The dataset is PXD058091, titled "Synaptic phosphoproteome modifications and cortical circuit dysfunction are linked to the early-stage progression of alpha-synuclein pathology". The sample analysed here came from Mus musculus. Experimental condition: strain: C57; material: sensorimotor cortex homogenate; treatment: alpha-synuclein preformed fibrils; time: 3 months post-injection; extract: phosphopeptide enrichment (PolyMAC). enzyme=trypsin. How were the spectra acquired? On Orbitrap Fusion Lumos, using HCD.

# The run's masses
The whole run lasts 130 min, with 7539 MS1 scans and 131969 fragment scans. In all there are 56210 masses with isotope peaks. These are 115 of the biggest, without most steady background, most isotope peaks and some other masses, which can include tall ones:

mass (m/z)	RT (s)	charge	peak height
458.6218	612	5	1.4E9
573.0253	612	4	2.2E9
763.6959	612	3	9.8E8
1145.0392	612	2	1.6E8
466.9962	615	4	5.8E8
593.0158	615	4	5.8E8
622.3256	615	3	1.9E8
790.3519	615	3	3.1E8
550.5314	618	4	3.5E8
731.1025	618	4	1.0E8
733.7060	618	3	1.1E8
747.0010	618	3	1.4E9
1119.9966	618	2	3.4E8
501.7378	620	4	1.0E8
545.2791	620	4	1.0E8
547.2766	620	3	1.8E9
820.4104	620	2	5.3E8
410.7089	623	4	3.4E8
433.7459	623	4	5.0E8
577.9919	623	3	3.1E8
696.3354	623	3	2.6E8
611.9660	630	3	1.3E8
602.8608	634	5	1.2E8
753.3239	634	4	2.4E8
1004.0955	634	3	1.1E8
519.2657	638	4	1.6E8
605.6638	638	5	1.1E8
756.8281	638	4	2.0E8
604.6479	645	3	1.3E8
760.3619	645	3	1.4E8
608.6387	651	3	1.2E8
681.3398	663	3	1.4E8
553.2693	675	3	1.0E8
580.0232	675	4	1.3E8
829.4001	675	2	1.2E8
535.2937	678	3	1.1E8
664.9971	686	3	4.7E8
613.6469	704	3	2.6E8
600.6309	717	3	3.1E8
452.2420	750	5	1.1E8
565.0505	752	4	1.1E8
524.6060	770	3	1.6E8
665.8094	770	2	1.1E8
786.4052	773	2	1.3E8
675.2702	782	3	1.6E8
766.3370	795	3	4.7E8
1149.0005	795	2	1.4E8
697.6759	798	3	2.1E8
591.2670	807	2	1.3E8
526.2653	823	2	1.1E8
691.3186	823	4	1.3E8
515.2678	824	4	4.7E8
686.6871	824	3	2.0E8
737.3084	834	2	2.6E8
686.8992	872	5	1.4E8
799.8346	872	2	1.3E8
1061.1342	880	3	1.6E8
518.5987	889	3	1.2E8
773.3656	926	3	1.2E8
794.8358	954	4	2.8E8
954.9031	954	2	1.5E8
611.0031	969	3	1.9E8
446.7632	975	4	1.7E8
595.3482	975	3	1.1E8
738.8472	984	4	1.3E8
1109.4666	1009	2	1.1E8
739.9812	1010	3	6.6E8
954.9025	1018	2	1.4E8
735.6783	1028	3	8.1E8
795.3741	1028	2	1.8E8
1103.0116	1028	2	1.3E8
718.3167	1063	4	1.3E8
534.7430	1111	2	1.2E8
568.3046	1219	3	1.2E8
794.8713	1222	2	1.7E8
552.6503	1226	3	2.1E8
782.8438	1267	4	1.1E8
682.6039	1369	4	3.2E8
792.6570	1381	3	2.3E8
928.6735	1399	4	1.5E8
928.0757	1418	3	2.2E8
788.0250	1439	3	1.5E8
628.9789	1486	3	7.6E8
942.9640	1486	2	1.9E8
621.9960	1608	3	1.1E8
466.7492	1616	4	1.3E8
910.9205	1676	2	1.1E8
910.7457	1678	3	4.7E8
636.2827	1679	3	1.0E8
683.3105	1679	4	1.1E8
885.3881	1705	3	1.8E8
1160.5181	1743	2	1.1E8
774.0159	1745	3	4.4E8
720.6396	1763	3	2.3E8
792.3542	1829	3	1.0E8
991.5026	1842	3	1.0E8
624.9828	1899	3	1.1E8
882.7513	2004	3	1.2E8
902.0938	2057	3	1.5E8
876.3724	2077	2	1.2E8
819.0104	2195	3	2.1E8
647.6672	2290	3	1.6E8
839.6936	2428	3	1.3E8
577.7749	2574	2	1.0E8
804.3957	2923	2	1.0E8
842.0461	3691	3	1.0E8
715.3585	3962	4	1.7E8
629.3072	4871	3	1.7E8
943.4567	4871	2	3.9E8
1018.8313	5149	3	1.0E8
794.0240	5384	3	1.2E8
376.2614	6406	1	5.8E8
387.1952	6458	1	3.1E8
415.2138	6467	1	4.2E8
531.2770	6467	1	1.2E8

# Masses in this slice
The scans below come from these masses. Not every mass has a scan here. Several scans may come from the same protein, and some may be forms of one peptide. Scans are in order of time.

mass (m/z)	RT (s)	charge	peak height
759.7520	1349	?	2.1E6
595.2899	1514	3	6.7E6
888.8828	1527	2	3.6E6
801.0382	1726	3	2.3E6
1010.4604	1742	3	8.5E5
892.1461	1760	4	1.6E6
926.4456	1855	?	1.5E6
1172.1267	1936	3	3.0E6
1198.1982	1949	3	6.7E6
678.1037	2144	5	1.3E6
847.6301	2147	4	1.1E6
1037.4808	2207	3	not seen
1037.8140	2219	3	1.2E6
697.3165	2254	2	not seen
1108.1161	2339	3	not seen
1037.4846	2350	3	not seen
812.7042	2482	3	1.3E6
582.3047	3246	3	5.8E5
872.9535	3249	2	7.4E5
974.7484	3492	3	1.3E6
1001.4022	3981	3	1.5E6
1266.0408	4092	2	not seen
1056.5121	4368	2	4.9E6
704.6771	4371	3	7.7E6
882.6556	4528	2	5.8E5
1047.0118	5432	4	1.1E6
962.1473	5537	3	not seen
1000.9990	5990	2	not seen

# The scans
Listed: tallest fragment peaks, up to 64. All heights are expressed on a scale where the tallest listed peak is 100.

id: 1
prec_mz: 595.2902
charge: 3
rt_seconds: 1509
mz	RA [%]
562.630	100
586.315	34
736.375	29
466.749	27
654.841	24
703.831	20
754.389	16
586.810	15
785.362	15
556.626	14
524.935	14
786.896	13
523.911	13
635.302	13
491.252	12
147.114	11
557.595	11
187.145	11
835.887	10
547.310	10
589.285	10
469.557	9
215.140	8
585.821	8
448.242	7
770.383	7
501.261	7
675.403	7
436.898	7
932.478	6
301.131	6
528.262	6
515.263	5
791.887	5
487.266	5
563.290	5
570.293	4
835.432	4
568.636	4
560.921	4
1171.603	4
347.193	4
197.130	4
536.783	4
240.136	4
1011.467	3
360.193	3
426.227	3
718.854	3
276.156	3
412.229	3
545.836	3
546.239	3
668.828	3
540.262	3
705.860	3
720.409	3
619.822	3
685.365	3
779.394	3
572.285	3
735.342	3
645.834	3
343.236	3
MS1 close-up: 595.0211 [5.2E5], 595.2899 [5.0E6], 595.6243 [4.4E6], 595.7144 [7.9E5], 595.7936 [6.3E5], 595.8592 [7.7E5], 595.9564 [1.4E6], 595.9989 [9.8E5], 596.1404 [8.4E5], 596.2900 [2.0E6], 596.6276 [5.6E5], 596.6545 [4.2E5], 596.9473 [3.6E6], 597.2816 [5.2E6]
Ions assigned: 562.630 -> prec-H3PO4+++ | 586.315 -> y11-H3PO4++ | 736.375 -> y13-H3PO4++ | 466.749 -> y8++ | 654.841 -> y12-H3PO4++ | 703.831 -> y12++ | 754.389 -> b7-H3PO4 | 785.362 -> y13++ | 786.896 -> y14-H3PO4++ | 523.911 -> y13+++ | 635.302 -> y11++ | 147.114 -> y1 | 557.595 -> y14+++ | 187.145 -> a2 | 835.887 -> y14++ | 547.310 -> y5 | 589.285 -> prec-H2O+++ | 469.557 -> y12+++ | 215.140 -> b2 | 448.242 -> y4 | 770.383 -> b14-H3PO4++ | 501.261 -> y9-H3PO4++ | 675.403 -> y6 | 301.131 -> YH internal | 515.263 -> b4 | 487.266 -> a4 | 570.293 -> b10-H3PO4++ | 835.432 -> y7 | 347.193 -> y3 | 197.130 -> b2-H2O | 1011.467 -> b9-H3PO4 | 360.193 -> b3-H2O | 426.227 -> b8-H3PO4++ | 276.156 -> y2 | 705.860 -> b13-H3PO4++ | 619.822 -> b11-H3PO4++ | 685.365 -> b6 | 572.285 -> b5
Likeliest peptide: LTYHGLS[+79.9663]PC[+57.0215]KVTAEK [99%]
From: E3 ubiquitin-protein ligase RNF14 (Rnf14, Q9JI90)

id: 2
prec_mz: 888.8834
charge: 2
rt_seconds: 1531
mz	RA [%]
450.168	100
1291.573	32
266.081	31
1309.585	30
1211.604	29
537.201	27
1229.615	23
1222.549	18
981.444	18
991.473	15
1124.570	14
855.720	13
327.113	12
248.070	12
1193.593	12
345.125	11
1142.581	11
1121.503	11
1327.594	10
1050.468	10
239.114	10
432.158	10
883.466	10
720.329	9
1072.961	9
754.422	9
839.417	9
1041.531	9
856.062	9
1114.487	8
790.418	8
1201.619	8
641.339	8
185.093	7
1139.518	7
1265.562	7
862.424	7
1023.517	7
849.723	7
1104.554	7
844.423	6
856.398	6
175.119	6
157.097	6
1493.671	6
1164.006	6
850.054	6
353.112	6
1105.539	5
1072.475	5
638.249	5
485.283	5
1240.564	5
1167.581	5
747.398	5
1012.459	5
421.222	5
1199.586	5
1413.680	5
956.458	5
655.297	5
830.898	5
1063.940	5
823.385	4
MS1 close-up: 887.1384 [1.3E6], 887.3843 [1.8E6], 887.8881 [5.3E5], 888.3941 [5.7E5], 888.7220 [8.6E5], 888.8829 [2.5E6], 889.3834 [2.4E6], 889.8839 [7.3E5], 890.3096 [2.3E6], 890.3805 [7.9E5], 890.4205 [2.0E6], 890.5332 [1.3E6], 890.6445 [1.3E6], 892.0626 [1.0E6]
Ions assigned: 450.168 -> y4 | 266.081 -> y2 | 1309.585 -> b12-H2O | 537.201 -> y5 | 1229.615 -> b12-H3PO4 | 1222.549 -> b11-H2O | 981.444 -> b8 | 327.113 -> PSC[+57.0215]-H2O internal | 248.070 -> y2-H2O | 345.125 -> PSC[+57.0215] internal | 1142.581 -> b11-H3PO4 | 1121.503 -> b10-H2O | 1327.594 -> b12 | 1050.468 -> b9-H2O | 432.158 -> y4-H2O | 883.466 -> b8-H3PO4 | 754.422 -> b7-H3PO4 | 1041.531 -> b10-H3PO4 | 641.339 -> b6-H3PO4 | 185.093 -> SP internal | 1139.518 -> b10 | 157.097 -> SP-CO internal | 1493.671 -> b14-H2O | 353.112 -> y3 | 638.249 -> y6 | 485.283 -> b4 | 1240.564 -> b11 | 655.297 -> b12-H2O++
Likeliest peptide: RLSQSS[+79.9663]LESATSPSC[+57.0215]S [50%]; else RLSQS[+79.9663]SLESATSPSC[+57.0215]S [50%]
From: Regulating synaptic membrane exocytosis protein 3 (Rims3, Q80U57)

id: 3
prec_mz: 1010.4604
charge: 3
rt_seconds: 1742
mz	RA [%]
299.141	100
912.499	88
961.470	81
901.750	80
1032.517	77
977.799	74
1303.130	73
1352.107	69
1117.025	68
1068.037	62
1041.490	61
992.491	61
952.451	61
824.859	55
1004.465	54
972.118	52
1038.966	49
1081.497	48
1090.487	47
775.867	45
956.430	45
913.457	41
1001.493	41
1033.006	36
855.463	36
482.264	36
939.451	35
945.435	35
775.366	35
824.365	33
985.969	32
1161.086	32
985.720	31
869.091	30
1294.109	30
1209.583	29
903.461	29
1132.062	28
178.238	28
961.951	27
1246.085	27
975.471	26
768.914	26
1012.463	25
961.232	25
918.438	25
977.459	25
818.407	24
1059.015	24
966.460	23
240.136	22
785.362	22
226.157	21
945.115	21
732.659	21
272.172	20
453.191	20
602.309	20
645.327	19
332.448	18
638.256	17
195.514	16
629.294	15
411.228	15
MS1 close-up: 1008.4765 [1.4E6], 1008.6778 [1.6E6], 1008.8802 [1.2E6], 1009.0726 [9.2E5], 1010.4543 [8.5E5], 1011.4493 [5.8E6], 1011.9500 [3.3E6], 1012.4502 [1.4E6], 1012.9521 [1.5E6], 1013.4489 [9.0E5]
Ions assigned: 299.141 -> a2 | 901.750 -> y30+++ | 1032.517 -> y21-H3PO4++ | 977.799 -> prec-H3PO4+++ | 1303.130 -> y30-H3PO4++ | 1352.107 -> y30++ | 1117.025 -> y22++ | 1068.037 -> y22-H3PO4++ | 952.451 -> y17++ | 1004.465 -> b24++ | 1038.966 -> b25-H3PO4++ | 1081.497 -> y21++ | 855.463 -> y7 | 482.264 -> y4 | 903.461 -> y17-H3PO4++ | 1132.062 -> y24-H3PO4++ | 1246.085 -> y28-H3PO4++ | 975.471 -> y19-H3PO4++ | 768.914 -> y14-H3PO4++ | 645.327 -> y5 | 411.228 -> y3
Likeliest peptide: YYGGGGGGGAAGGGSPGDKAEGRAS[+79.9663]PLYATYK [90%]
From: Brain-enriched guanylate kinase-associated protein (Begain, Q68EF6)

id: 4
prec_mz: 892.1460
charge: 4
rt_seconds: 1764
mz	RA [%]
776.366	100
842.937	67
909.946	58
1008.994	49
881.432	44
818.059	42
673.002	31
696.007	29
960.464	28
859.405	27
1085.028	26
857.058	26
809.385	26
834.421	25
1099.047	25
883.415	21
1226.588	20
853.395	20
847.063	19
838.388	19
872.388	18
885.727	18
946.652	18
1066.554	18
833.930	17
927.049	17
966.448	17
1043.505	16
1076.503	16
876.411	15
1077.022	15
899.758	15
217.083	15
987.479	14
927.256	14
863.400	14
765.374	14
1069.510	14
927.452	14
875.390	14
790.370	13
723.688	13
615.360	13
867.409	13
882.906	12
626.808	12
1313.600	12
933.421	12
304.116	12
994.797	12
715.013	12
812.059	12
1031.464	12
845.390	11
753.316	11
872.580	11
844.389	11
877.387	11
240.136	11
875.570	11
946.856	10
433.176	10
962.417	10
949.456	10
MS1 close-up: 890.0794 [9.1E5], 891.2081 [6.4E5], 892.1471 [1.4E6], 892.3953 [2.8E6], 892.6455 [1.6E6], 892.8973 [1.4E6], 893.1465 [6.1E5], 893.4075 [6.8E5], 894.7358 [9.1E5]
Ions assigned: 776.366 -> y14++ | 909.946 -> y17++ | 1008.994 -> y19++ | 881.432 -> y16++ | 673.002 -> y19+++ | 960.464 -> y18++ | 885.727 -> y25+++ | 1043.505 -> y20-H3PO4++ | 217.083 -> b2 | 987.479 -> y9 | 615.360 -> y6 | 626.808 -> y11++ | 304.116 -> b3 | 753.316 -> b7 | 433.176 -> b4-H2O
Likeliest peptide: TDSFSNTASSPDATS[+79.9663]PTGPLPSDQHQEDSGKAPR [70%]; else TDSFSNTASS[+79.9663]PDATSPTGPLPSDQHQEDSGKAPR [15%]
From: Rho GTPase-activating protein 25 (Arhgap25, Q8BYW1)

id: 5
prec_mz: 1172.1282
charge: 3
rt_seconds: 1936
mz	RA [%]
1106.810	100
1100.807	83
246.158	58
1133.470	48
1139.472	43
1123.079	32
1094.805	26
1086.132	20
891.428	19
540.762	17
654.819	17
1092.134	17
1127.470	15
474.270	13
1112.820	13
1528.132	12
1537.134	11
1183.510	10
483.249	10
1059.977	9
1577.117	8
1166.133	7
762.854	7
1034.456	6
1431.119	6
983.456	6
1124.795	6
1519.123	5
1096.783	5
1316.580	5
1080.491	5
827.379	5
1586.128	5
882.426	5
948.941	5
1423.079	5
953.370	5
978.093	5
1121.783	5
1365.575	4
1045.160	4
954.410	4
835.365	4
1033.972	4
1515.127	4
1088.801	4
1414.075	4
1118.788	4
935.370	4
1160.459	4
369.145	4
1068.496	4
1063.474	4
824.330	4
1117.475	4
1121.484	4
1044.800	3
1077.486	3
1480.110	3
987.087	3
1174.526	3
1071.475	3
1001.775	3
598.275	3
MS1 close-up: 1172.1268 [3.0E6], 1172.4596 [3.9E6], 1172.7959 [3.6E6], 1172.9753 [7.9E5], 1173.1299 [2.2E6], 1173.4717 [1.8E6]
Ions assigned: 246.158 -> y2 | 1139.472 -> prec-H3PO4+++ | 891.428 -> y15++ | 540.762 -> y9++ | 654.819 -> y11++ | 474.270 -> y4 | 483.249 -> y8++ | 1166.133 -> prec-H2O+++ | 762.854 -> y13++ | 983.456 -> y17-H3PO4++ | 827.379 -> y14++ | 1586.128 -> b29-H3PO4++ | 882.426 -> y15-H2O++ | 948.941 -> y16++ | 1423.079 -> y24-H3PO4++ | 953.370 -> b10 | 1365.575 -> y23-H3PO4++ | 1033.972 -> y18-H3PO4++ | 369.145 -> b4-H2O | 824.330 -> b9 | 1117.475 -> y19-H3PO4++ | 1480.110 -> y26-H3PO4++ | 598.275 -> y10++
Likeliest peptide: EGEAAGGDHETES[+79.9663]TS[+79.9663]DKETDIDDRYGDLDAR [75%]; else EGEAAGGDHET[+79.9663]ESTS[+79.9663]DKETDIDDRYGDLDAR [15%]; else EGEAAGGDHETES[+79.9663]T[+79.9663]SDKETDIDDRYGDLDAR [5%]
From: Phosphatidate cytidylyltransferase 1 (Cds1, P98191)

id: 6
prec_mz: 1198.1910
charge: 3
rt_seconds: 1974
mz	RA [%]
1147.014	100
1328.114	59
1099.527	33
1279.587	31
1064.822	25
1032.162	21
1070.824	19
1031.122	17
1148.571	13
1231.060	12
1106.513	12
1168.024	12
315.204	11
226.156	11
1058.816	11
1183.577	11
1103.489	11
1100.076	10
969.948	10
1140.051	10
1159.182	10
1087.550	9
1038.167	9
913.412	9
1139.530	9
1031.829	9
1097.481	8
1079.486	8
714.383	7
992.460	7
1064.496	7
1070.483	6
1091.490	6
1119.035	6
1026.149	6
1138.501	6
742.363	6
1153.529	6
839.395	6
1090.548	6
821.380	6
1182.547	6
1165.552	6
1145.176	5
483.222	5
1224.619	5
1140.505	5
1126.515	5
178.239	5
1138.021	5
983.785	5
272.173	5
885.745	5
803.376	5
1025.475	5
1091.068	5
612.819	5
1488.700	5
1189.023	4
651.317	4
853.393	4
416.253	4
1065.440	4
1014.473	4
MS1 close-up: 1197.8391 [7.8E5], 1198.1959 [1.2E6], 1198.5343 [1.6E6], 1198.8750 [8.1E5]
Ions assigned: 1147.014 -> y22++ | 1328.114 -> y26++ | 1279.587 -> y25++ | 1231.060 -> y24++ | 969.948 -> y19++ | 1087.550 -> y12 | 1138.501 -> y22-NH3++ | 742.363 -> y15++ | 839.395 -> b10-H3PO4 | 1182.547 -> y23++ | 1145.176 -> y34+++ | 483.222 -> b6-H3PO4 | 1224.619 -> y13 | 1138.021 -> y22-H2O++ | 272.173 -> y2 | 612.819 -> y13++ | 651.317 -> b8-H3PO4
Likeliest peptide: GTPSGT[+79.9663]PATSPPPAPPC[+57.0215]PQDDC[+57.0215]VHGSAAQASATAPR via the M+1 peak [35%]; else GT[+79.9663]PSGTPATSPPPAPPC[+57.0215]PQDDC[+57.0215]VHGSAAQASATAPR via the M+1 peak [20%]; else GTPSGTPATS[+79.9663]PPPAPPC[+57.0215]PQDDC[+57.0215]VHGSAAQASATAPR via the M+1 peak [15%]; else GTPS[+79.9663]GTPATSPPPAPPC[+57.0215]PQDDC[+57.0215]VHGSAAQASATAPR via the M+1 peak [10%]
From: Hamartin (Tsc1, Q9EP53)

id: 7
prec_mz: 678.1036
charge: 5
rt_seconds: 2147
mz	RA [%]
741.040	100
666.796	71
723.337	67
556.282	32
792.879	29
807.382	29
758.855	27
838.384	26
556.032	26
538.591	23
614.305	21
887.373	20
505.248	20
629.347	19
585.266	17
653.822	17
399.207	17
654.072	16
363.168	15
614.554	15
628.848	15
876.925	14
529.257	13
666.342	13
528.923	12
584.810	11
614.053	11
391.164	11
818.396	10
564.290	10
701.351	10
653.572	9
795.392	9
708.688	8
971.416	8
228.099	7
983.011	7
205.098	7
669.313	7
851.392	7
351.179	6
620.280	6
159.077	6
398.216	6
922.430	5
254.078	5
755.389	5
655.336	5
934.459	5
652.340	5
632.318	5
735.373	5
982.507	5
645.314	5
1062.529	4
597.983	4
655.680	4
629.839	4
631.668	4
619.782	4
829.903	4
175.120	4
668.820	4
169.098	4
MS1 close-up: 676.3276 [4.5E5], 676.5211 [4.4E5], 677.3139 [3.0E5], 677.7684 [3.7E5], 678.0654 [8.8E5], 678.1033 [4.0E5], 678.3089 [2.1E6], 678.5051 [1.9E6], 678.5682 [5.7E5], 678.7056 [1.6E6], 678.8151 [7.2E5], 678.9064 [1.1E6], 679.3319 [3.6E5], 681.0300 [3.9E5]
Ions assigned: 666.796 -> y10++ | 723.337 -> y11++ | 807.382 -> y13++ | 758.855 -> y12++ | 838.384 -> b15-H3PO4++ | 538.591 -> y13+++ | 887.373 -> b15++ | 505.248 -> y8++ | 585.266 -> y9++ | 399.207 -> y6++ | 666.342 -> b12++ | 584.810 -> b11++ | 971.416 -> b17++ | 398.216 -> b4 | 922.430 -> b17-H3PO4++ | 755.389 -> b7 | 175.120 -> y1 | 169.098 -> PA internal
Likeliest peptide: SGPRPPYKGDIYC[+57.0215]S[+79.9663]DPALYC[+57.0215]PDEREHAR [80%]; else SGPRPPYKGDIY[+79.9663]C[+57.0215]SDPALYC[+57.0215]PDEREHAR [10%]
From: Brain-enriched guanylate kinase-associated protein (Begain, Q68EF6)

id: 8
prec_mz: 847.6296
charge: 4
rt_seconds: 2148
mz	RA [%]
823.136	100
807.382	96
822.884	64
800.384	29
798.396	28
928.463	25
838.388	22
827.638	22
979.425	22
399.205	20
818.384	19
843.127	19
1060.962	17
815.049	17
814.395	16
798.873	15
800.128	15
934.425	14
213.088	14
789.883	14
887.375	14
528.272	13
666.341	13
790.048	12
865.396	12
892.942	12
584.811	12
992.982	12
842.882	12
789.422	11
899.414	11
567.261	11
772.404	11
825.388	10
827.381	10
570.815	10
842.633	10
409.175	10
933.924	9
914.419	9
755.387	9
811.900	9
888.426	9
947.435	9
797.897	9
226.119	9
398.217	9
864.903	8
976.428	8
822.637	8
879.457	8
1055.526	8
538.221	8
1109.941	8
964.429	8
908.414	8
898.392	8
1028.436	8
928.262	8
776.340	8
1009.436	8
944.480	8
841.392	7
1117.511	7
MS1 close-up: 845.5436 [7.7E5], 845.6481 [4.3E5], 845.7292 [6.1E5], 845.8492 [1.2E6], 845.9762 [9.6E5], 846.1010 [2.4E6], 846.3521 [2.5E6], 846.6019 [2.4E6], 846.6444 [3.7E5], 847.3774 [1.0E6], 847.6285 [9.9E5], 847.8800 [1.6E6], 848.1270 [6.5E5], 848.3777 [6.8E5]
Ions assigned: 823.136 -> prec-H3PO4++++ 13C | 807.382 -> y13++ | 822.884 -> prec-H3PO4++++ | 838.388 -> b15-H3PO4++ | 979.425 -> y16-H3PO4++ | 399.205 -> y6++ | 843.127 -> prec-NH3++++ | 1060.962 -> y17-H3PO4++ | 798.873 -> y13-NH3++ | 887.375 -> b15++ | 528.272 -> b10++ | 666.341 -> b12++ | 584.811 -> b11++ | 842.882 -> prec-H2O++++ | 899.414 -> y15-H3PO4++ | 755.387 -> b7 | 398.217 -> b4 | 864.903 -> y14++ | 1055.526 -> b10 | 1109.941 -> y17++ | 1117.511 -> y18-H3PO4++
Likeliest peptide: SGPRPPYKGDIYC[+57.0215]S[+79.9663]DPALYC[+57.0215]PDEREHAR via the M+1 peak [85%]
From: Brain-enriched guanylate kinase-associated protein (Begain, Q68EF6)

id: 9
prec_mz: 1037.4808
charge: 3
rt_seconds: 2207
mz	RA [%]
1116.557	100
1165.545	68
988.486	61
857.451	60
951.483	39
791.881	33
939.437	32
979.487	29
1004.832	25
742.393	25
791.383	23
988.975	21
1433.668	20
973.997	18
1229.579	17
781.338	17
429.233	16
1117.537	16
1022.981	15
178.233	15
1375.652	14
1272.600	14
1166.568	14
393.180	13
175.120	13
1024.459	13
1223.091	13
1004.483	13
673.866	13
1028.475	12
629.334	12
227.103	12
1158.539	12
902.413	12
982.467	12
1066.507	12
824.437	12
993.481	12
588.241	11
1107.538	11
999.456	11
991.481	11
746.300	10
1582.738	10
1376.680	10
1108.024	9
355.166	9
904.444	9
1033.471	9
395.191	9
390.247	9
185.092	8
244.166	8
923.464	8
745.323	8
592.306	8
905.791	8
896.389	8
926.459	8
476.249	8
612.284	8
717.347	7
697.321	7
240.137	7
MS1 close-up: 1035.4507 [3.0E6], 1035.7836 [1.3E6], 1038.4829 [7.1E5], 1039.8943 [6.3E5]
Ions assigned: 1116.557 -> y23-H3PO4++ | 1165.545 -> y23++ | 857.451 -> y8 | 1004.832 -> prec-H3PO4+++ | 742.393 -> y7-H2O | 1433.668 -> y14 | 973.997 -> y20-H3PO4++ | 781.338 -> b7 | 429.233 -> y8++ | 1022.981 -> y20++ | 175.120 -> y1 | 1024.459 -> y9 | 1066.507 -> y21++ | 1108.024 -> y22-H2O++ | 390.247 -> y3 | 185.092 -> SP internal | 592.306 -> y5 | 717.347 -> y14++
Likeliest peptide: TSTYDNVPTSPQSQGNPAGALS[+79.9663]PPASDSKR [90%]
From: Rho GTPase-activating protein 25 (Arhgap25, Q8BYW1)

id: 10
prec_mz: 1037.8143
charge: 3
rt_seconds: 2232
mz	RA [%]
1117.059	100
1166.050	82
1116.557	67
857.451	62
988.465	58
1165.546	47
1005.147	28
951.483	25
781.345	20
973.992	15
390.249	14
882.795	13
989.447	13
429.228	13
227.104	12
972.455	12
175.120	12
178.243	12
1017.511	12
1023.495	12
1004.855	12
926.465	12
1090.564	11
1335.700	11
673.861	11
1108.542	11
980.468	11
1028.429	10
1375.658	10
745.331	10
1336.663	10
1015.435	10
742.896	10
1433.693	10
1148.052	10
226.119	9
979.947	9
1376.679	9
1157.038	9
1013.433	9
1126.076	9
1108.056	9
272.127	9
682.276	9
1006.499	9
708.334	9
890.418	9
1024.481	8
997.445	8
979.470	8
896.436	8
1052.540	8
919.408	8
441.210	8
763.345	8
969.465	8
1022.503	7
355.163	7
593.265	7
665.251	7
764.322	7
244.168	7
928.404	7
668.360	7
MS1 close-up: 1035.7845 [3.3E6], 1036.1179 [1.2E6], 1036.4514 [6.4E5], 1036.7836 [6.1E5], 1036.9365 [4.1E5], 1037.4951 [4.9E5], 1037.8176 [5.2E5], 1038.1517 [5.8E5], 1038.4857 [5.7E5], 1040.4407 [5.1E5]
Ions assigned: 1117.059 -> y23-H3PO4++ 13C | 1166.050 -> y23++ 13C | 1116.557 -> y23-H3PO4++ | 857.451 -> y8 | 1165.546 -> y23++ | 781.345 -> b7 | 973.992 -> y20-H3PO4++ | 390.249 -> y3 | 429.228 -> y8++ | 175.120 -> y1 | 1017.511 -> y21-H3PO4++ | 926.465 -> y9-H3PO4 | 1335.700 -> y14-H3PO4 | 1433.693 -> y14 | 226.119 -> PAG internal | 1157.038 -> y23-NH3++ | 272.127 -> b3-H2O | 682.276 -> b6 | 708.334 -> y14-H2O++ | 441.210 -> PQSQ internal | 763.345 -> b7-H2O | 665.251 -> b6-NH3 | 764.322 -> b7-NH3 | 668.360 -> y14-H3PO4++
Likeliest peptide: TSTYDNVPTSPQSQGNPAGALS[+79.9663]PPASDSKR via the M+1 peak [90%]
From: Rho GTPase-activating protein 25 (Arhgap25, Q8BYW1)

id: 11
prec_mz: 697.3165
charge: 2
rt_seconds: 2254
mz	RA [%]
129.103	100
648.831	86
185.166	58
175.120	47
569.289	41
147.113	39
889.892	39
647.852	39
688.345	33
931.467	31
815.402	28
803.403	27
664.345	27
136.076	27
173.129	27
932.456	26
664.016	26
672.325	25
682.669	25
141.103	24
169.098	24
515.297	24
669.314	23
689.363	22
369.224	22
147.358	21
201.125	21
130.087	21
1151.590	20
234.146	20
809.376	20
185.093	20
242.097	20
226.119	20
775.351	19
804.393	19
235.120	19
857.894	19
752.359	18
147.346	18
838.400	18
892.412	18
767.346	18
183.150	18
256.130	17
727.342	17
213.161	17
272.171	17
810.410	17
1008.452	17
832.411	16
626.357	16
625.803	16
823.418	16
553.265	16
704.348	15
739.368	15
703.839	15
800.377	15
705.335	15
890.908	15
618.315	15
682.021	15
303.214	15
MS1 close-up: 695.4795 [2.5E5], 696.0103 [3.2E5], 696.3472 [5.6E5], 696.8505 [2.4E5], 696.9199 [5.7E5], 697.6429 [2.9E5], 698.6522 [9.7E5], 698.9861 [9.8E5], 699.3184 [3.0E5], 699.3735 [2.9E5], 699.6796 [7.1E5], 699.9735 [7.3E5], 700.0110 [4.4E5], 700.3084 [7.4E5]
Ions assigned: none made
Likeliest peptide: no reliable match

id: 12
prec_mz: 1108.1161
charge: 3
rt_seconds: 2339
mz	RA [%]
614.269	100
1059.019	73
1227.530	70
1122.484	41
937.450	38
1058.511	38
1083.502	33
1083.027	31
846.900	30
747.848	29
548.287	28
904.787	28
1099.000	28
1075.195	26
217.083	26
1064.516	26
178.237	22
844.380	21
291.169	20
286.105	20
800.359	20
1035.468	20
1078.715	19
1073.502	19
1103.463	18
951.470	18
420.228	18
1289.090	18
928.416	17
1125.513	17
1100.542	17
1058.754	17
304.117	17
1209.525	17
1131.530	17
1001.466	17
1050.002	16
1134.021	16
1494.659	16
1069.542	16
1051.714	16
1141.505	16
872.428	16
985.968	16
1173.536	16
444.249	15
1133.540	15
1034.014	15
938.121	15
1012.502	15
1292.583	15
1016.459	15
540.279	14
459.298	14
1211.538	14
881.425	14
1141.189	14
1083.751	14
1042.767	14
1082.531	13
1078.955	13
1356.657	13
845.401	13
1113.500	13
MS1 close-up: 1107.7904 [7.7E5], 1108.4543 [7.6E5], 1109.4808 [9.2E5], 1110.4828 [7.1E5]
Ions assigned: 614.269 -> y11++ | 1227.530 -> y11 | 1122.484 -> y21++ | 846.900 -> y16++ | 747.848 -> y14++ | 217.083 -> b2 | 291.169 -> y3 | 286.105 -> b3-H2O | 800.359 -> y7 | 1073.502 -> y21-H3PO4++ | 928.416 -> y8 | 304.117 -> b3 | 1209.525 -> y11-H2O
Likeliest peptide: TDSFSNTASS[+79.9663]PDATS[+79.9663]PTGPLPSDQHQEDSGK via the M+1 peak [35%]; else TDSFS[+79.9663]NTASSPDATS[+79.9663]PTGPLPSDQHQEDSGK via the M+1 peak [25%]; else TDSFSNT[+79.9663]ASSPDATS[+79.9663]PTGPLPSDQHQEDSGK via the M+1 peak [10%]; else TDSFSNTAS[+79.9663]SPDATS[+79.9663]PTGPLPSDQHQEDSGK via the M+1 peak [10%]
From: Rho GTPase-activating protein 25 (Arhgap25, Q8BYW1), if the peptide is right

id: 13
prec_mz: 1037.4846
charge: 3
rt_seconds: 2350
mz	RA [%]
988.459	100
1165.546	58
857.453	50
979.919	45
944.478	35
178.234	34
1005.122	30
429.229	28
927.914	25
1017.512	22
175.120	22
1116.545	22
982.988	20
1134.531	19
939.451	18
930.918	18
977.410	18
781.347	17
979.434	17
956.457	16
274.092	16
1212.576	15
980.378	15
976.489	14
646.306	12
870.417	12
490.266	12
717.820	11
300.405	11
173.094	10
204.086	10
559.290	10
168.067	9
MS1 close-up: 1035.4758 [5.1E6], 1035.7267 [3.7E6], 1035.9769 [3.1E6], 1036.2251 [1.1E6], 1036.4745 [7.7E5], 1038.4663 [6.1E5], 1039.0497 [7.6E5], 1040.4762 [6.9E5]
The same precursor as scan 9, but 2 min later. A modification may sit on another residue here, which would move the fragments between the two sites. The peaks in common include scan 9's b7, y1, y8, y8++ and y23++.
Ions assigned: 1165.546 -> y23++ | 857.453 -> y8 | 944.478 -> y9 | 429.229 -> y8++ | 1017.512 -> y21-H3PO4++ | 175.120 -> y1 | 1116.545 -> y23-H3PO4++ | 982.988 -> y20++ | 781.347 -> b7 | 979.434 -> b9 | 646.306 -> y6-NH3
Likeliest peptide: TSTYDNVPTS[+79.9663]PQSQGNPAGALSPPASDSKR [55%]
From: Rho GTPase-activating protein 25 (Arhgap25, Q8BYW1), if the peptide is right

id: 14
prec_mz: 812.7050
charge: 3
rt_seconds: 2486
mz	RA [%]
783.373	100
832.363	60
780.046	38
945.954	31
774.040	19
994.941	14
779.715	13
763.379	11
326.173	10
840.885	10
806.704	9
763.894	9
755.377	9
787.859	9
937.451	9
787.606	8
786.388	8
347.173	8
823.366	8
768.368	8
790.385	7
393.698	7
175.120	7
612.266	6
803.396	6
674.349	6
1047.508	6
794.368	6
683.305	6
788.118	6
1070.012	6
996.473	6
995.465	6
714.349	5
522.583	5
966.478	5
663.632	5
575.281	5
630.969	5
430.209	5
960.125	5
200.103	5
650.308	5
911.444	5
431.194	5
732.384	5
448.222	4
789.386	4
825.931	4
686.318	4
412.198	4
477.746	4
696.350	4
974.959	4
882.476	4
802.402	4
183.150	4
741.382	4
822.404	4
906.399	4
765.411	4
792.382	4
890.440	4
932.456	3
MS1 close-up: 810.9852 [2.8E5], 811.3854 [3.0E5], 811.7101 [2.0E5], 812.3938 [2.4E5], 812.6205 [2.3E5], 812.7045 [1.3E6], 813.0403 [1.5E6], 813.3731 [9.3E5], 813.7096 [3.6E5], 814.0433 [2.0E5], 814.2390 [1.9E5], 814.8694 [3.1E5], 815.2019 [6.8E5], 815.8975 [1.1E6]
Ions assigned: 783.373 -> y16-H3PO4++ | 832.363 -> y16++ | 780.046 -> prec-H3PO4+++ | 945.954 -> y19-H3PO4++ | 994.941 -> y19++ | 326.173 -> PID internal | 840.885 -> y17-H3PO4++ | 806.704 -> prec-H2O+++ | 755.377 -> b7-H2O | 786.388 -> y7 | 347.173 -> b3 | 393.698 -> y7++ | 175.120 -> y1 | 1070.012 -> y21-H3PO4++ | 996.473 -> y20-H3PO4++ | 430.209 -> b4-H2O | 200.103 -> b2 | 431.194 -> b4-NH3 | 448.222 -> b4 | 686.318 -> y14-H3PO4++ | 477.746 -> y9-H3PO4++
Likeliest peptide: QAFTPIDPPSGSADVS[+79.9663]PAGDRDR [85%]
From: Hamartin (Tsc1, Q9EP53)

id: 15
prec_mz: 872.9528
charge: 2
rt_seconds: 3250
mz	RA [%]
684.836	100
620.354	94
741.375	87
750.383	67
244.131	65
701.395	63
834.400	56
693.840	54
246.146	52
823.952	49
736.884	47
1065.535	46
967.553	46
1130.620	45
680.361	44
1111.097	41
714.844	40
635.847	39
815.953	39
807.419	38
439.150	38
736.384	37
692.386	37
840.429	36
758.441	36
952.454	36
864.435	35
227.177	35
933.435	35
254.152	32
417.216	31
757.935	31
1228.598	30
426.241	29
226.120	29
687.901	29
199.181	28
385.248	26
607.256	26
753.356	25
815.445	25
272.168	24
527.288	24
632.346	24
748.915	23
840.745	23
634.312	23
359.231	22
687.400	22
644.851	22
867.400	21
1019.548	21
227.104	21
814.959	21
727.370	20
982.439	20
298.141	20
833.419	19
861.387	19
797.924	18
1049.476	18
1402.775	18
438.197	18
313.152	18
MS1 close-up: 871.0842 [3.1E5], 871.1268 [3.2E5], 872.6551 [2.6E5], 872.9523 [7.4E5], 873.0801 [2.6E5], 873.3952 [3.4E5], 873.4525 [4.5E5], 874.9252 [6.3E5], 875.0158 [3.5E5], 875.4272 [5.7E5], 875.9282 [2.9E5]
Ions assigned: 684.836 -> b12-H2O++ | 741.375 -> b13-H2O++ | 750.383 -> b13++ | 244.131 -> b2 | 701.395 -> b13-H3PO4++ | 693.840 -> b12++ | 246.146 -> y2 | 1065.535 -> b9 | 967.553 -> b9-H3PO4 | 1130.620 -> b10-H3PO4 | 680.361 -> y6 | 758.441 -> b14-H3PO4++ 13C | 952.454 -> b8 | 864.435 -> prec-NH3++ | 227.177 -> LL internal | 757.935 -> b14-H3PO4++ | 1228.598 -> b10 | 426.241 -> b4-H3PO4 | 226.120 -> b2-H2O | 199.181 -> LL-CO internal | 385.248 -> GTLL internal | 607.256 -> b5-H2O | 753.356 -> b6 | 527.288 -> b5-H3PO4 | 634.312 -> b11-H2O++ | 359.231 -> y3 | 644.851 -> b12-H3PO4++ | 227.104 -> b2-NH3 | 797.924 -> b14-H2O++ | 313.152 -> b3-H3PO4
Likeliest peptide: KDS[+79.9663]LTKAQLYGTLLN [90%]; else KDSLT[+79.9663]KAQLYGTLLN [5%]
From: Brain-enriched guanylate kinase-associated protein (Begain, Q68EF6)

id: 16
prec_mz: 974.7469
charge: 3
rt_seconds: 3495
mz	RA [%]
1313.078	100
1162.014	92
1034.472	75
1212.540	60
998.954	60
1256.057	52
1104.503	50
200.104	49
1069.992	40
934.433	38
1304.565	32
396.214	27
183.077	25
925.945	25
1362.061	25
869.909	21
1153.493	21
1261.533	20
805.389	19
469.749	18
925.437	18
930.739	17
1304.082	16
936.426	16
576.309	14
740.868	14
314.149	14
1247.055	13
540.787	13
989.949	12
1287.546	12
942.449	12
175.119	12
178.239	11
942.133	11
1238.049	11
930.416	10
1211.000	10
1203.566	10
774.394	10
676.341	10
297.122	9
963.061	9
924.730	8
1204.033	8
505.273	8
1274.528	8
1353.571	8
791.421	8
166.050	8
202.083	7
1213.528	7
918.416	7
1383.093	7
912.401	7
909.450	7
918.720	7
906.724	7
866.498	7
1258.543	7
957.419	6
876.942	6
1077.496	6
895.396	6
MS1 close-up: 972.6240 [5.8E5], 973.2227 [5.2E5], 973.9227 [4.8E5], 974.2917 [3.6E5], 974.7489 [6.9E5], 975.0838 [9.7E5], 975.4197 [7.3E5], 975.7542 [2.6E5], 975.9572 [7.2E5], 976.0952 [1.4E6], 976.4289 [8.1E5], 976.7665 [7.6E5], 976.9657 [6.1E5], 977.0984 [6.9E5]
Ions assigned: 1313.078 -> y24-H3PO4++ | 1162.014 -> y21-H3PO4++ | 1034.472 -> y18++ | 1212.540 -> y22-H3PO4++ | 998.954 -> y17++ | 1256.057 -> y23-H3PO4++ | 1104.503 -> y20-H3PO4++ | 200.104 -> b2 | 1069.992 -> y19++ | 934.433 -> y16++ | 396.214 -> y6++ | 183.077 -> b2-NH3 | 925.945 -> y16-H2O++ 13C | 1362.061 -> y24++ | 869.909 -> y15++ | 1153.493 -> y20++ | 1261.533 -> y22++ | 805.389 -> y14++ | 469.749 -> y7++ | 925.437 -> y16-H2O++ | 576.309 -> y10++ | 740.868 -> y13++ | 314.149 -> b3 | 540.787 -> y9++ | 989.949 -> y17-H2O++ | 175.119 -> y1 | 1211.000 -> y21++ | 774.394 -> y6-NH3 | 676.341 -> y12++ | 297.122 -> b3-NH3 | 505.273 -> y8++ | 791.421 -> y6 | 202.083 -> NS internal
Likeliest peptide: AQNSTDS[+79.9663]AAEEEEEAEAAAFPEAYRR [99%]
From: Brain-enriched guanylate kinase-associated protein (Begain, Q68EF6)

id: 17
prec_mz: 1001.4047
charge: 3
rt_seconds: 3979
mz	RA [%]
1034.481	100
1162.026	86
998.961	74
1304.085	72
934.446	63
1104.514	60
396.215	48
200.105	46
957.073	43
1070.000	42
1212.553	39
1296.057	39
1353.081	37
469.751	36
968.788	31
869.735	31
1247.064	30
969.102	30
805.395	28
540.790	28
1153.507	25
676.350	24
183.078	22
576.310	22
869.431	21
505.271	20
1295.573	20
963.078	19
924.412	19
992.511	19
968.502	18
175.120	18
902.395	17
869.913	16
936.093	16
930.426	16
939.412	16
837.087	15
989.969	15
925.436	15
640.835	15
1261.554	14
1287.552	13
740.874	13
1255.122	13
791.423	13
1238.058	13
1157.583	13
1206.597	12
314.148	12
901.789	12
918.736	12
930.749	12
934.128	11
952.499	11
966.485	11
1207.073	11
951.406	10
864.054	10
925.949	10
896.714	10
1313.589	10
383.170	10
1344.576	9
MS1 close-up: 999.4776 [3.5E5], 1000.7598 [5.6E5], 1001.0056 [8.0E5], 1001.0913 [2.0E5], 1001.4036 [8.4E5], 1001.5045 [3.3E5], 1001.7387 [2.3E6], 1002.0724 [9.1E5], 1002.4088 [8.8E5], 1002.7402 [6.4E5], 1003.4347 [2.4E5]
Relative to scan 16, the neutral mass is about 79.97 Da heavier. Shared peaks include that scan's y13++, y14++, y15++, y16++, y17++, y18++, y19++ and y20++.
Ions assigned: 1034.481 -> y18++ | 1162.026 -> y21-H3PO4++ | 998.961 -> y17++ | 934.446 -> y16++ | 1104.514 -> y20-H3PO4++ | 396.215 -> y6++ | 200.105 -> b2 | 1070.000 -> y19++ | 1212.553 -> y22-H3PO4++ | 1296.057 -> y23-H3PO4++ | 1353.081 -> y24-H3PO4++ | 469.751 -> y7++ | 805.395 -> y14++ | 540.790 -> y9++ | 1153.507 -> y20++ | 676.350 -> y12++ | 183.078 -> b2-NH3 | 576.310 -> y10++ | 505.271 -> y8++ | 992.511 -> y8-NH3 | 175.120 -> y1 | 869.913 -> y15++ | 925.436 -> y16-H2O++ | 640.835 -> y11++ | 740.874 -> y13++ | 791.423 -> y6 | 314.148 -> b3 | 383.170 -> b4-H3PO4
Likeliest peptide: AQNS[+79.9663]TDS[+79.9663]AAEEEEEAEAAAFPEAYRR [95%]
From: Brain-enriched guanylate kinase-associated protein (Begain, Q68EF6)

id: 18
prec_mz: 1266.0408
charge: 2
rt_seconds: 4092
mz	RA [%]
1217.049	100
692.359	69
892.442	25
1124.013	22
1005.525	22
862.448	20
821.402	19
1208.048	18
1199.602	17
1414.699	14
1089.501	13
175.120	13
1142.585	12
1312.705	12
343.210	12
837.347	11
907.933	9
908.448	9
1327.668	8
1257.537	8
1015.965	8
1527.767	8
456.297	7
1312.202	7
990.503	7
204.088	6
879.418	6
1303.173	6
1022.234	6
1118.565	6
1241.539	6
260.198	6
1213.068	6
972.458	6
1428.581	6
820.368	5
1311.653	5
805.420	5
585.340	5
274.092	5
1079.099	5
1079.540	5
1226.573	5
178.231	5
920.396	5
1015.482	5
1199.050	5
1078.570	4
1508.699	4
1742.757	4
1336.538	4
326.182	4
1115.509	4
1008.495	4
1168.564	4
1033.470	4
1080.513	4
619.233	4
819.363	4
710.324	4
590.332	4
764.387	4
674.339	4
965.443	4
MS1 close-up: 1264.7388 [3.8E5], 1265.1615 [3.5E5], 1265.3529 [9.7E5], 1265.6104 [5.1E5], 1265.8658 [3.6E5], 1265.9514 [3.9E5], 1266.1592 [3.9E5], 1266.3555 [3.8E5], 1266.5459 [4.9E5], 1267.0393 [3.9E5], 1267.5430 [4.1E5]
Ions assigned: 1217.049 -> prec-H3PO4++ | 692.359 -> y5 | 892.442 -> y7 | 1124.013 -> y20-H3PO4++ | 1005.525 -> y8 | 821.402 -> y6 | 1199.602 -> y10 | 1414.699 -> y12 | 1089.501 -> y19++ | 175.120 -> y1 | 1142.585 -> y9 | 907.933 -> y16++ | 1327.668 -> y11 | 1257.537 -> prec-NH3++ | 1015.965 -> y18++ | 1527.767 -> y13 | 879.418 -> y15++ | 972.458 -> y17++ | 1428.581 -> b14-H3PO4 | 1080.513 -> y19-H2O++ | 619.233 -> b6-H3PO4 | 764.387 -> y13++
Likeliest peptide: ADS[+79.9663]FSEGDDLSQGHLAEPC[+57.0215]FLR [95%]; else ADSFS[+79.9663]EGDDLSQGHLAEPC[+57.0215]FLR [5%]
From: Brain-enriched guanylate kinase-associated protein (Begain, Q68EF6)

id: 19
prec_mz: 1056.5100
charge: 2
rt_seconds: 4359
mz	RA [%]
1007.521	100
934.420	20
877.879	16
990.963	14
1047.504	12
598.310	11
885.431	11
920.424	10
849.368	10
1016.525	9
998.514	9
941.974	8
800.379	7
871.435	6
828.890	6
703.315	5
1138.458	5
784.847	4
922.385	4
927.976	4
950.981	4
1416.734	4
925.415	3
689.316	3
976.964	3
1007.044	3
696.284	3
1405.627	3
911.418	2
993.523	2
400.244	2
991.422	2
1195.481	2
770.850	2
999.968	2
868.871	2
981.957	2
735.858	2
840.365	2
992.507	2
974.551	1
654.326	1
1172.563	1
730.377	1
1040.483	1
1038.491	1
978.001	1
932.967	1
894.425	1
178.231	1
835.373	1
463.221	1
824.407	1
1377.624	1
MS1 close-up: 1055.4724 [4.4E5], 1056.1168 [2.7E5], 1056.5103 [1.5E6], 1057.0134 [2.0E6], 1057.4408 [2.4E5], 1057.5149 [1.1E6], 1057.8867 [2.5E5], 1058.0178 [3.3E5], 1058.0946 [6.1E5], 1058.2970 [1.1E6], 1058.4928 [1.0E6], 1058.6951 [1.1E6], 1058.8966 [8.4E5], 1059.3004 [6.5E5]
Ions assigned: 1007.521 -> prec-H3PO4++ | 934.420 -> b16++ | 877.879 -> b15++ | 990.963 -> b17++ | 1047.504 -> prec-H2O++ | 598.310 -> b5-H3PO4 | 885.431 -> b16-H3PO4++ | 849.368 -> b14++ | 941.974 -> b17-H3PO4++ | 800.379 -> b14-H3PO4++ | 828.890 -> b15-H3PO4++ | 703.315 -> b12++ | 1138.458 -> b9 | 784.847 -> b13++ | 922.385 -> b7 | 1416.734 -> y13 | 925.415 -> b16-H2O++ | 696.284 -> b5 | 1405.627 -> b12 | 400.244 -> b3 | 1195.481 -> b10 | 868.871 -> b15-H2O++ | 981.957 -> b17-H2O++ | 735.858 -> b13-H3PO4++ | 840.365 -> b14-H2O++ | 654.326 -> b12-H3PO4++ | 1040.483 -> b9-H3PO4 | 463.221 -> IYEG internal | 824.407 -> b7-H3PO4 | 1377.624 -> a12
Likeliest peptide: SRRES[+79.9663]PESEGPIYEGLIL [95%]
From: Vacuolar protein sorting-associated protein 35 (Vps35, Q9EQH3)

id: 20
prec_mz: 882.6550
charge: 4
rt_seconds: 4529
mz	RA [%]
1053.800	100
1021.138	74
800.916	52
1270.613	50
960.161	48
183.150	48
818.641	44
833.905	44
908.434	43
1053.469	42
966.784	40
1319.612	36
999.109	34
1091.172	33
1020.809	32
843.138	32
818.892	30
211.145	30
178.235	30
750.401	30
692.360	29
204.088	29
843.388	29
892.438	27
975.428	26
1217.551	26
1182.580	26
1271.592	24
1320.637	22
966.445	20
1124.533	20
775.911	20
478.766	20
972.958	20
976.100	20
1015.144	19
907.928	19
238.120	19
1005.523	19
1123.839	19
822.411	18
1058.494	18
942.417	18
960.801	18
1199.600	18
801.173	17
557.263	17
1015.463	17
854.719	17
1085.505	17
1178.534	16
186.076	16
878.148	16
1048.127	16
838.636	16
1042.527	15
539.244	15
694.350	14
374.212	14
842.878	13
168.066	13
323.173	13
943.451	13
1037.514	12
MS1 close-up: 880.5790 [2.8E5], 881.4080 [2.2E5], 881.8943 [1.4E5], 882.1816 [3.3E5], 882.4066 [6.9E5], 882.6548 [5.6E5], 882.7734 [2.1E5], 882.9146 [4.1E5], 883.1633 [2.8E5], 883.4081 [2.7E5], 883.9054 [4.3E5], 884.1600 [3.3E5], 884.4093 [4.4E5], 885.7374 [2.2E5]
Ions assigned: 908.434 -> y16++ 13C | 692.360 -> y5 | 892.438 -> y7 | 1217.551 -> y22-NH3++ | 1182.580 -> y10-NH3 | 907.928 -> y16++ | 238.120 -> b3-H3PO4 | 1005.523 -> y8 | 1199.600 -> y10
Likeliest peptide: AS[+79.9663]PLYATYKADSFSEGDDLSQGHLAEPC[+57.0215]FLR via the M+2 peak [20%]; else ASPLYATY[+79.9663]KADSFSEGDDLSQGHLAEPC[+57.0215]FLR via the M+2 peak [15%]; else ASPLY[+79.9663]ATYKADSFSEGDDLSQGHLAEPC[+57.0215]FLR via the M+2 peak [10%]; else ASPLYATYKADS[+79.9663]FSEGDDLSQGHLAEPC[+57.0215]FLR via the M+2 peak [5%]
From: Brain-enriched guanylate kinase-associated protein (Begain, Q68EF6), if the peptide is right

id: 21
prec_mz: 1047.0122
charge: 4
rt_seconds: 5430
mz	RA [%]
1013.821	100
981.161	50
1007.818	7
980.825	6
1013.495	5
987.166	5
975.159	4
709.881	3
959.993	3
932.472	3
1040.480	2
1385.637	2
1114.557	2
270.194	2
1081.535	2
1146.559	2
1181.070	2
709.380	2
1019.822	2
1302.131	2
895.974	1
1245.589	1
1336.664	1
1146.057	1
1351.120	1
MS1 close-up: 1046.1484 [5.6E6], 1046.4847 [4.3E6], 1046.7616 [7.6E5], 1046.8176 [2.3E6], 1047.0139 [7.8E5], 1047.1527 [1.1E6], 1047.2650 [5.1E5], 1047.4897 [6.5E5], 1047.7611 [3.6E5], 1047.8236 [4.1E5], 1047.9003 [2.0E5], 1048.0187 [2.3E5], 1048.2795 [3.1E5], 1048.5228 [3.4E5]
Ions assigned: 932.472 -> y18++ | 1114.557 -> y10
Likeliest peptide: LLPEPLQASLWS[+79.9663]PSAVC[+57.0215]GMTTPPTSPGNVPADLSHPYSK via the M+2 peak [25%]; else LLPEPLQASLWSPSAVC[+57.0215]GMTT[+79.9663]PPTSPGNVPADLSHPYSK via the M+2 peak [15%]; else LLPEPLQASLWSPSAVC[+57.0215]GMTTPPTS[+79.9663]PGNVPADLSHPYSK via the M+2 peak [5%]; else LLPEPLQAS[+79.9663]LWSPSAVC[+57.0215]GMTTPPTSPGNVPADLSHPYSK via the M+2 peak [5%]
From: Hamartin (Tsc1, Q9EP53), if the peptide is right

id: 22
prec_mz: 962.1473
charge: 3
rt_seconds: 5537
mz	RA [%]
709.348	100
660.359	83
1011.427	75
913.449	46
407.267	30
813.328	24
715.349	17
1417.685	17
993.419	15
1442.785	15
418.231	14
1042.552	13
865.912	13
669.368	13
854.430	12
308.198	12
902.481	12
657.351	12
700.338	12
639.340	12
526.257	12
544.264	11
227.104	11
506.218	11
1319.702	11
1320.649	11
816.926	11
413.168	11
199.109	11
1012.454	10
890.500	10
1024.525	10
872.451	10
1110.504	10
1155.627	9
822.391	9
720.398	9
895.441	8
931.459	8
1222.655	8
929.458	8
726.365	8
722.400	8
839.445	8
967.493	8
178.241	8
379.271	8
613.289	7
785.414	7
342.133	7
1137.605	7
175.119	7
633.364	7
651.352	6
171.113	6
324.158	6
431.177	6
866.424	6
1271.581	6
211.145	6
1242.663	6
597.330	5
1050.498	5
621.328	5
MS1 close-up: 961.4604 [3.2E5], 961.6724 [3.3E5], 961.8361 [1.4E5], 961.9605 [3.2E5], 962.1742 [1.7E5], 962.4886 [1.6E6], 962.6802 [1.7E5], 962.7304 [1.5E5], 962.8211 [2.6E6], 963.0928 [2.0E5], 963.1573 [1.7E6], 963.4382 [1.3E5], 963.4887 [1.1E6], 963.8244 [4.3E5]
Ions assigned: 913.449 -> b18-H3PO4++ | 854.430 -> y15++ | 1320.649 -> b25-H3PO4++ | 816.926 -> y14-H2O++ | 171.113 -> b2
Likeliest peptide: GLEVS[+79.9663]VLQAAEGRDGM[+15.9949]TIFGQRQTPK [20%]; else DVKPDNMLLDKHGHLKLADFGTC[+57.0215]MK via the M+1 peak [5%]
From: Transcription factor LBX1 (Lbx1, P52955), if the peptide is right

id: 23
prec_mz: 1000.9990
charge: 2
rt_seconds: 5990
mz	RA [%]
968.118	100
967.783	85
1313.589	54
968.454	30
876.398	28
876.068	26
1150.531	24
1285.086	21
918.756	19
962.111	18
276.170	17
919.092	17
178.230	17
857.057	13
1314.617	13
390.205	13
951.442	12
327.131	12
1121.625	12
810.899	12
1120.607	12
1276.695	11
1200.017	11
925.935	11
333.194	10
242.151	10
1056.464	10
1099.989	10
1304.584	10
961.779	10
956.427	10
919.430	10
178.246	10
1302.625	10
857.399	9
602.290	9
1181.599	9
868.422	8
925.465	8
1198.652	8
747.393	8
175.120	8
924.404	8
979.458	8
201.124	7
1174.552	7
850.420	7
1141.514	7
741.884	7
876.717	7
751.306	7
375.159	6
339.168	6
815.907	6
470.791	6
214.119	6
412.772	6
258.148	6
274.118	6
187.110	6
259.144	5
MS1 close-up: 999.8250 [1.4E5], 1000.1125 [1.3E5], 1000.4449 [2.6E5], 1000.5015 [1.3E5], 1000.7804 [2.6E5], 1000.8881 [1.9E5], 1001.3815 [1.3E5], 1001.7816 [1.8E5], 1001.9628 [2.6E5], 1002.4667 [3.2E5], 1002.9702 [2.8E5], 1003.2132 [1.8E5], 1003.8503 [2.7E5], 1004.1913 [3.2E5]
Ions assigned: none made
Likeliest peptide: unknown

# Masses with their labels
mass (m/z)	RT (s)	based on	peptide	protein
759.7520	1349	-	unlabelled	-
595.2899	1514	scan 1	LTYHGLS[+79.9663]PC[+57.0215]KVTAEK	Rnf14
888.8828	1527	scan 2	RLSQSS[+79.9663]LESATSPSC[+57.0215]S (site uncertain)	Rims3
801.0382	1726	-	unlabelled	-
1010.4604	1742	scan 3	YYGGGGGGGAAGGGSPGDKAEGRAS[+79.9663]PLYATYK	Begain
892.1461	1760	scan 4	TDSFSNTASSPDATS[+79.9663]PTGPLPSDQHQEDSGKAPR (site uncertain)	Arhgap25
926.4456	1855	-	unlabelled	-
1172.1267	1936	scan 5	EGEAAGGDHETES[+79.9663]TS[+79.9663]DKETDIDDRYGDLDAR (site uncertain)	Cds1
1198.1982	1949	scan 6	GTPSGT[+79.9663]PATSPPPAPPC[+57.0215]PQDDC[+57.0215]VHGSAAQASATAPR via the M+1 peak (site uncertain)	Tsc1
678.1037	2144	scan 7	SGPRPPYKGDIYC[+57.0215]S[+79.9663]DPALYC[+57.0215]PDEREHAR (site uncertain)	Begain
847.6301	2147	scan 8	SGPRPPYKGDIYC[+57.0215]S[+79.9663]DPALYC[+57.0215]PDEREHAR via the M+1 peak	Begain
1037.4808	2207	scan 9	TSTYDNVPTSPQSQGNPAGALS[+79.9663]PPASDSKR	Arhgap25
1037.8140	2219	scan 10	TSTYDNVPTSPQSQGNPAGALS[+79.9663]PPASDSKR via the M+1 peak	Arhgap25
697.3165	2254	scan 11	unlabelled	-
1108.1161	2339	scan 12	TDSFSNTASS[+79.9663]PDATS[+79.9663]PTGPLPSDQHQEDSGK via the M+1 peak (only a guess)	Arhgap25, if the peptide is right
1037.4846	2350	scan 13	TSTYDNVPTS[+79.9663]PQSQGNPAGALSPPASDSKR (uncertain)	Arhgap25, if the peptide is right
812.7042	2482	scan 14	QAFTPIDPPSGSADVS[+79.9663]PAGDRDR	Tsc1
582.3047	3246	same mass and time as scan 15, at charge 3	KDS[+79.9663]LTKAQLYGTLLN (site uncertain)	Begain
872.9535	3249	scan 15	KDS[+79.9663]LTKAQLYGTLLN (site uncertain)	Begain
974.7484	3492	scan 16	AQNSTDS[+79.9663]AAEEEEEAEAAAFPEAYRR	Begain
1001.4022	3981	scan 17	AQNS[+79.9663]TDS[+79.9663]AAEEEEEAEAAAFPEAYRR	Begain
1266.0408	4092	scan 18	ADS[+79.9663]FSEGDDLSQGHLAEPC[+57.0215]FLR (site uncertain)	Begain
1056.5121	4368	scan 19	SRRES[+79.9663]PESEGPIYEGLIL	Vps35
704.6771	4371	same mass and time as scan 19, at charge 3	SRRES[+79.9663]PESEGPIYEGLIL	Vps35
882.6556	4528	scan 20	AS[+79.9663]PLYATYKADSFSEGDDLSQGHLAEPC[+57.0215]FLR via the M+2 peak (only a guess)	Begain, if the peptide is right
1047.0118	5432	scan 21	LLPEPLQASLWS[+79.9663]PSAVC[+57.0215]GMTTPPTSPGNVPADLSHPYSK via the M+2 peak (only a guess)	Tsc1, if the peptide is right
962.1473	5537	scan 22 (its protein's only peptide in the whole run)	GLEVS[+79.9663]VLQAAEGRDGM[+15.9949]TIFGQRQTPK (only a guess)	Lbx1, if the peptide is right (rests on one peptide)
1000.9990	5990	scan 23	unlabelled	-

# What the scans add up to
- Scans 3, 7, 8, 15, 16, 17 and 18: 5 peptides of Brain-enriched guanylate kinase-associated protein (Begain, Q68EF6). These scans cover residues 216-243, 259-284, 449-502 and 586-600 of its 600 residues. Scan 20 may belong here too.
- Scans 4, 9 and 10: 2 peptides of Rho GTPase-activating protein 25 (Arhgap25, Q8BYW1). These scans cover residues 394-427 and 500-529 of its 648 residues. Scans 12 and 13 may belong here too.
- Scans 6 and 14: 2 peptides of Hamartin (Tsc1, Q9EP53). These scans cover residues 385-420 and 547-569 of its 1161 residues. Scan 21 may belong here too.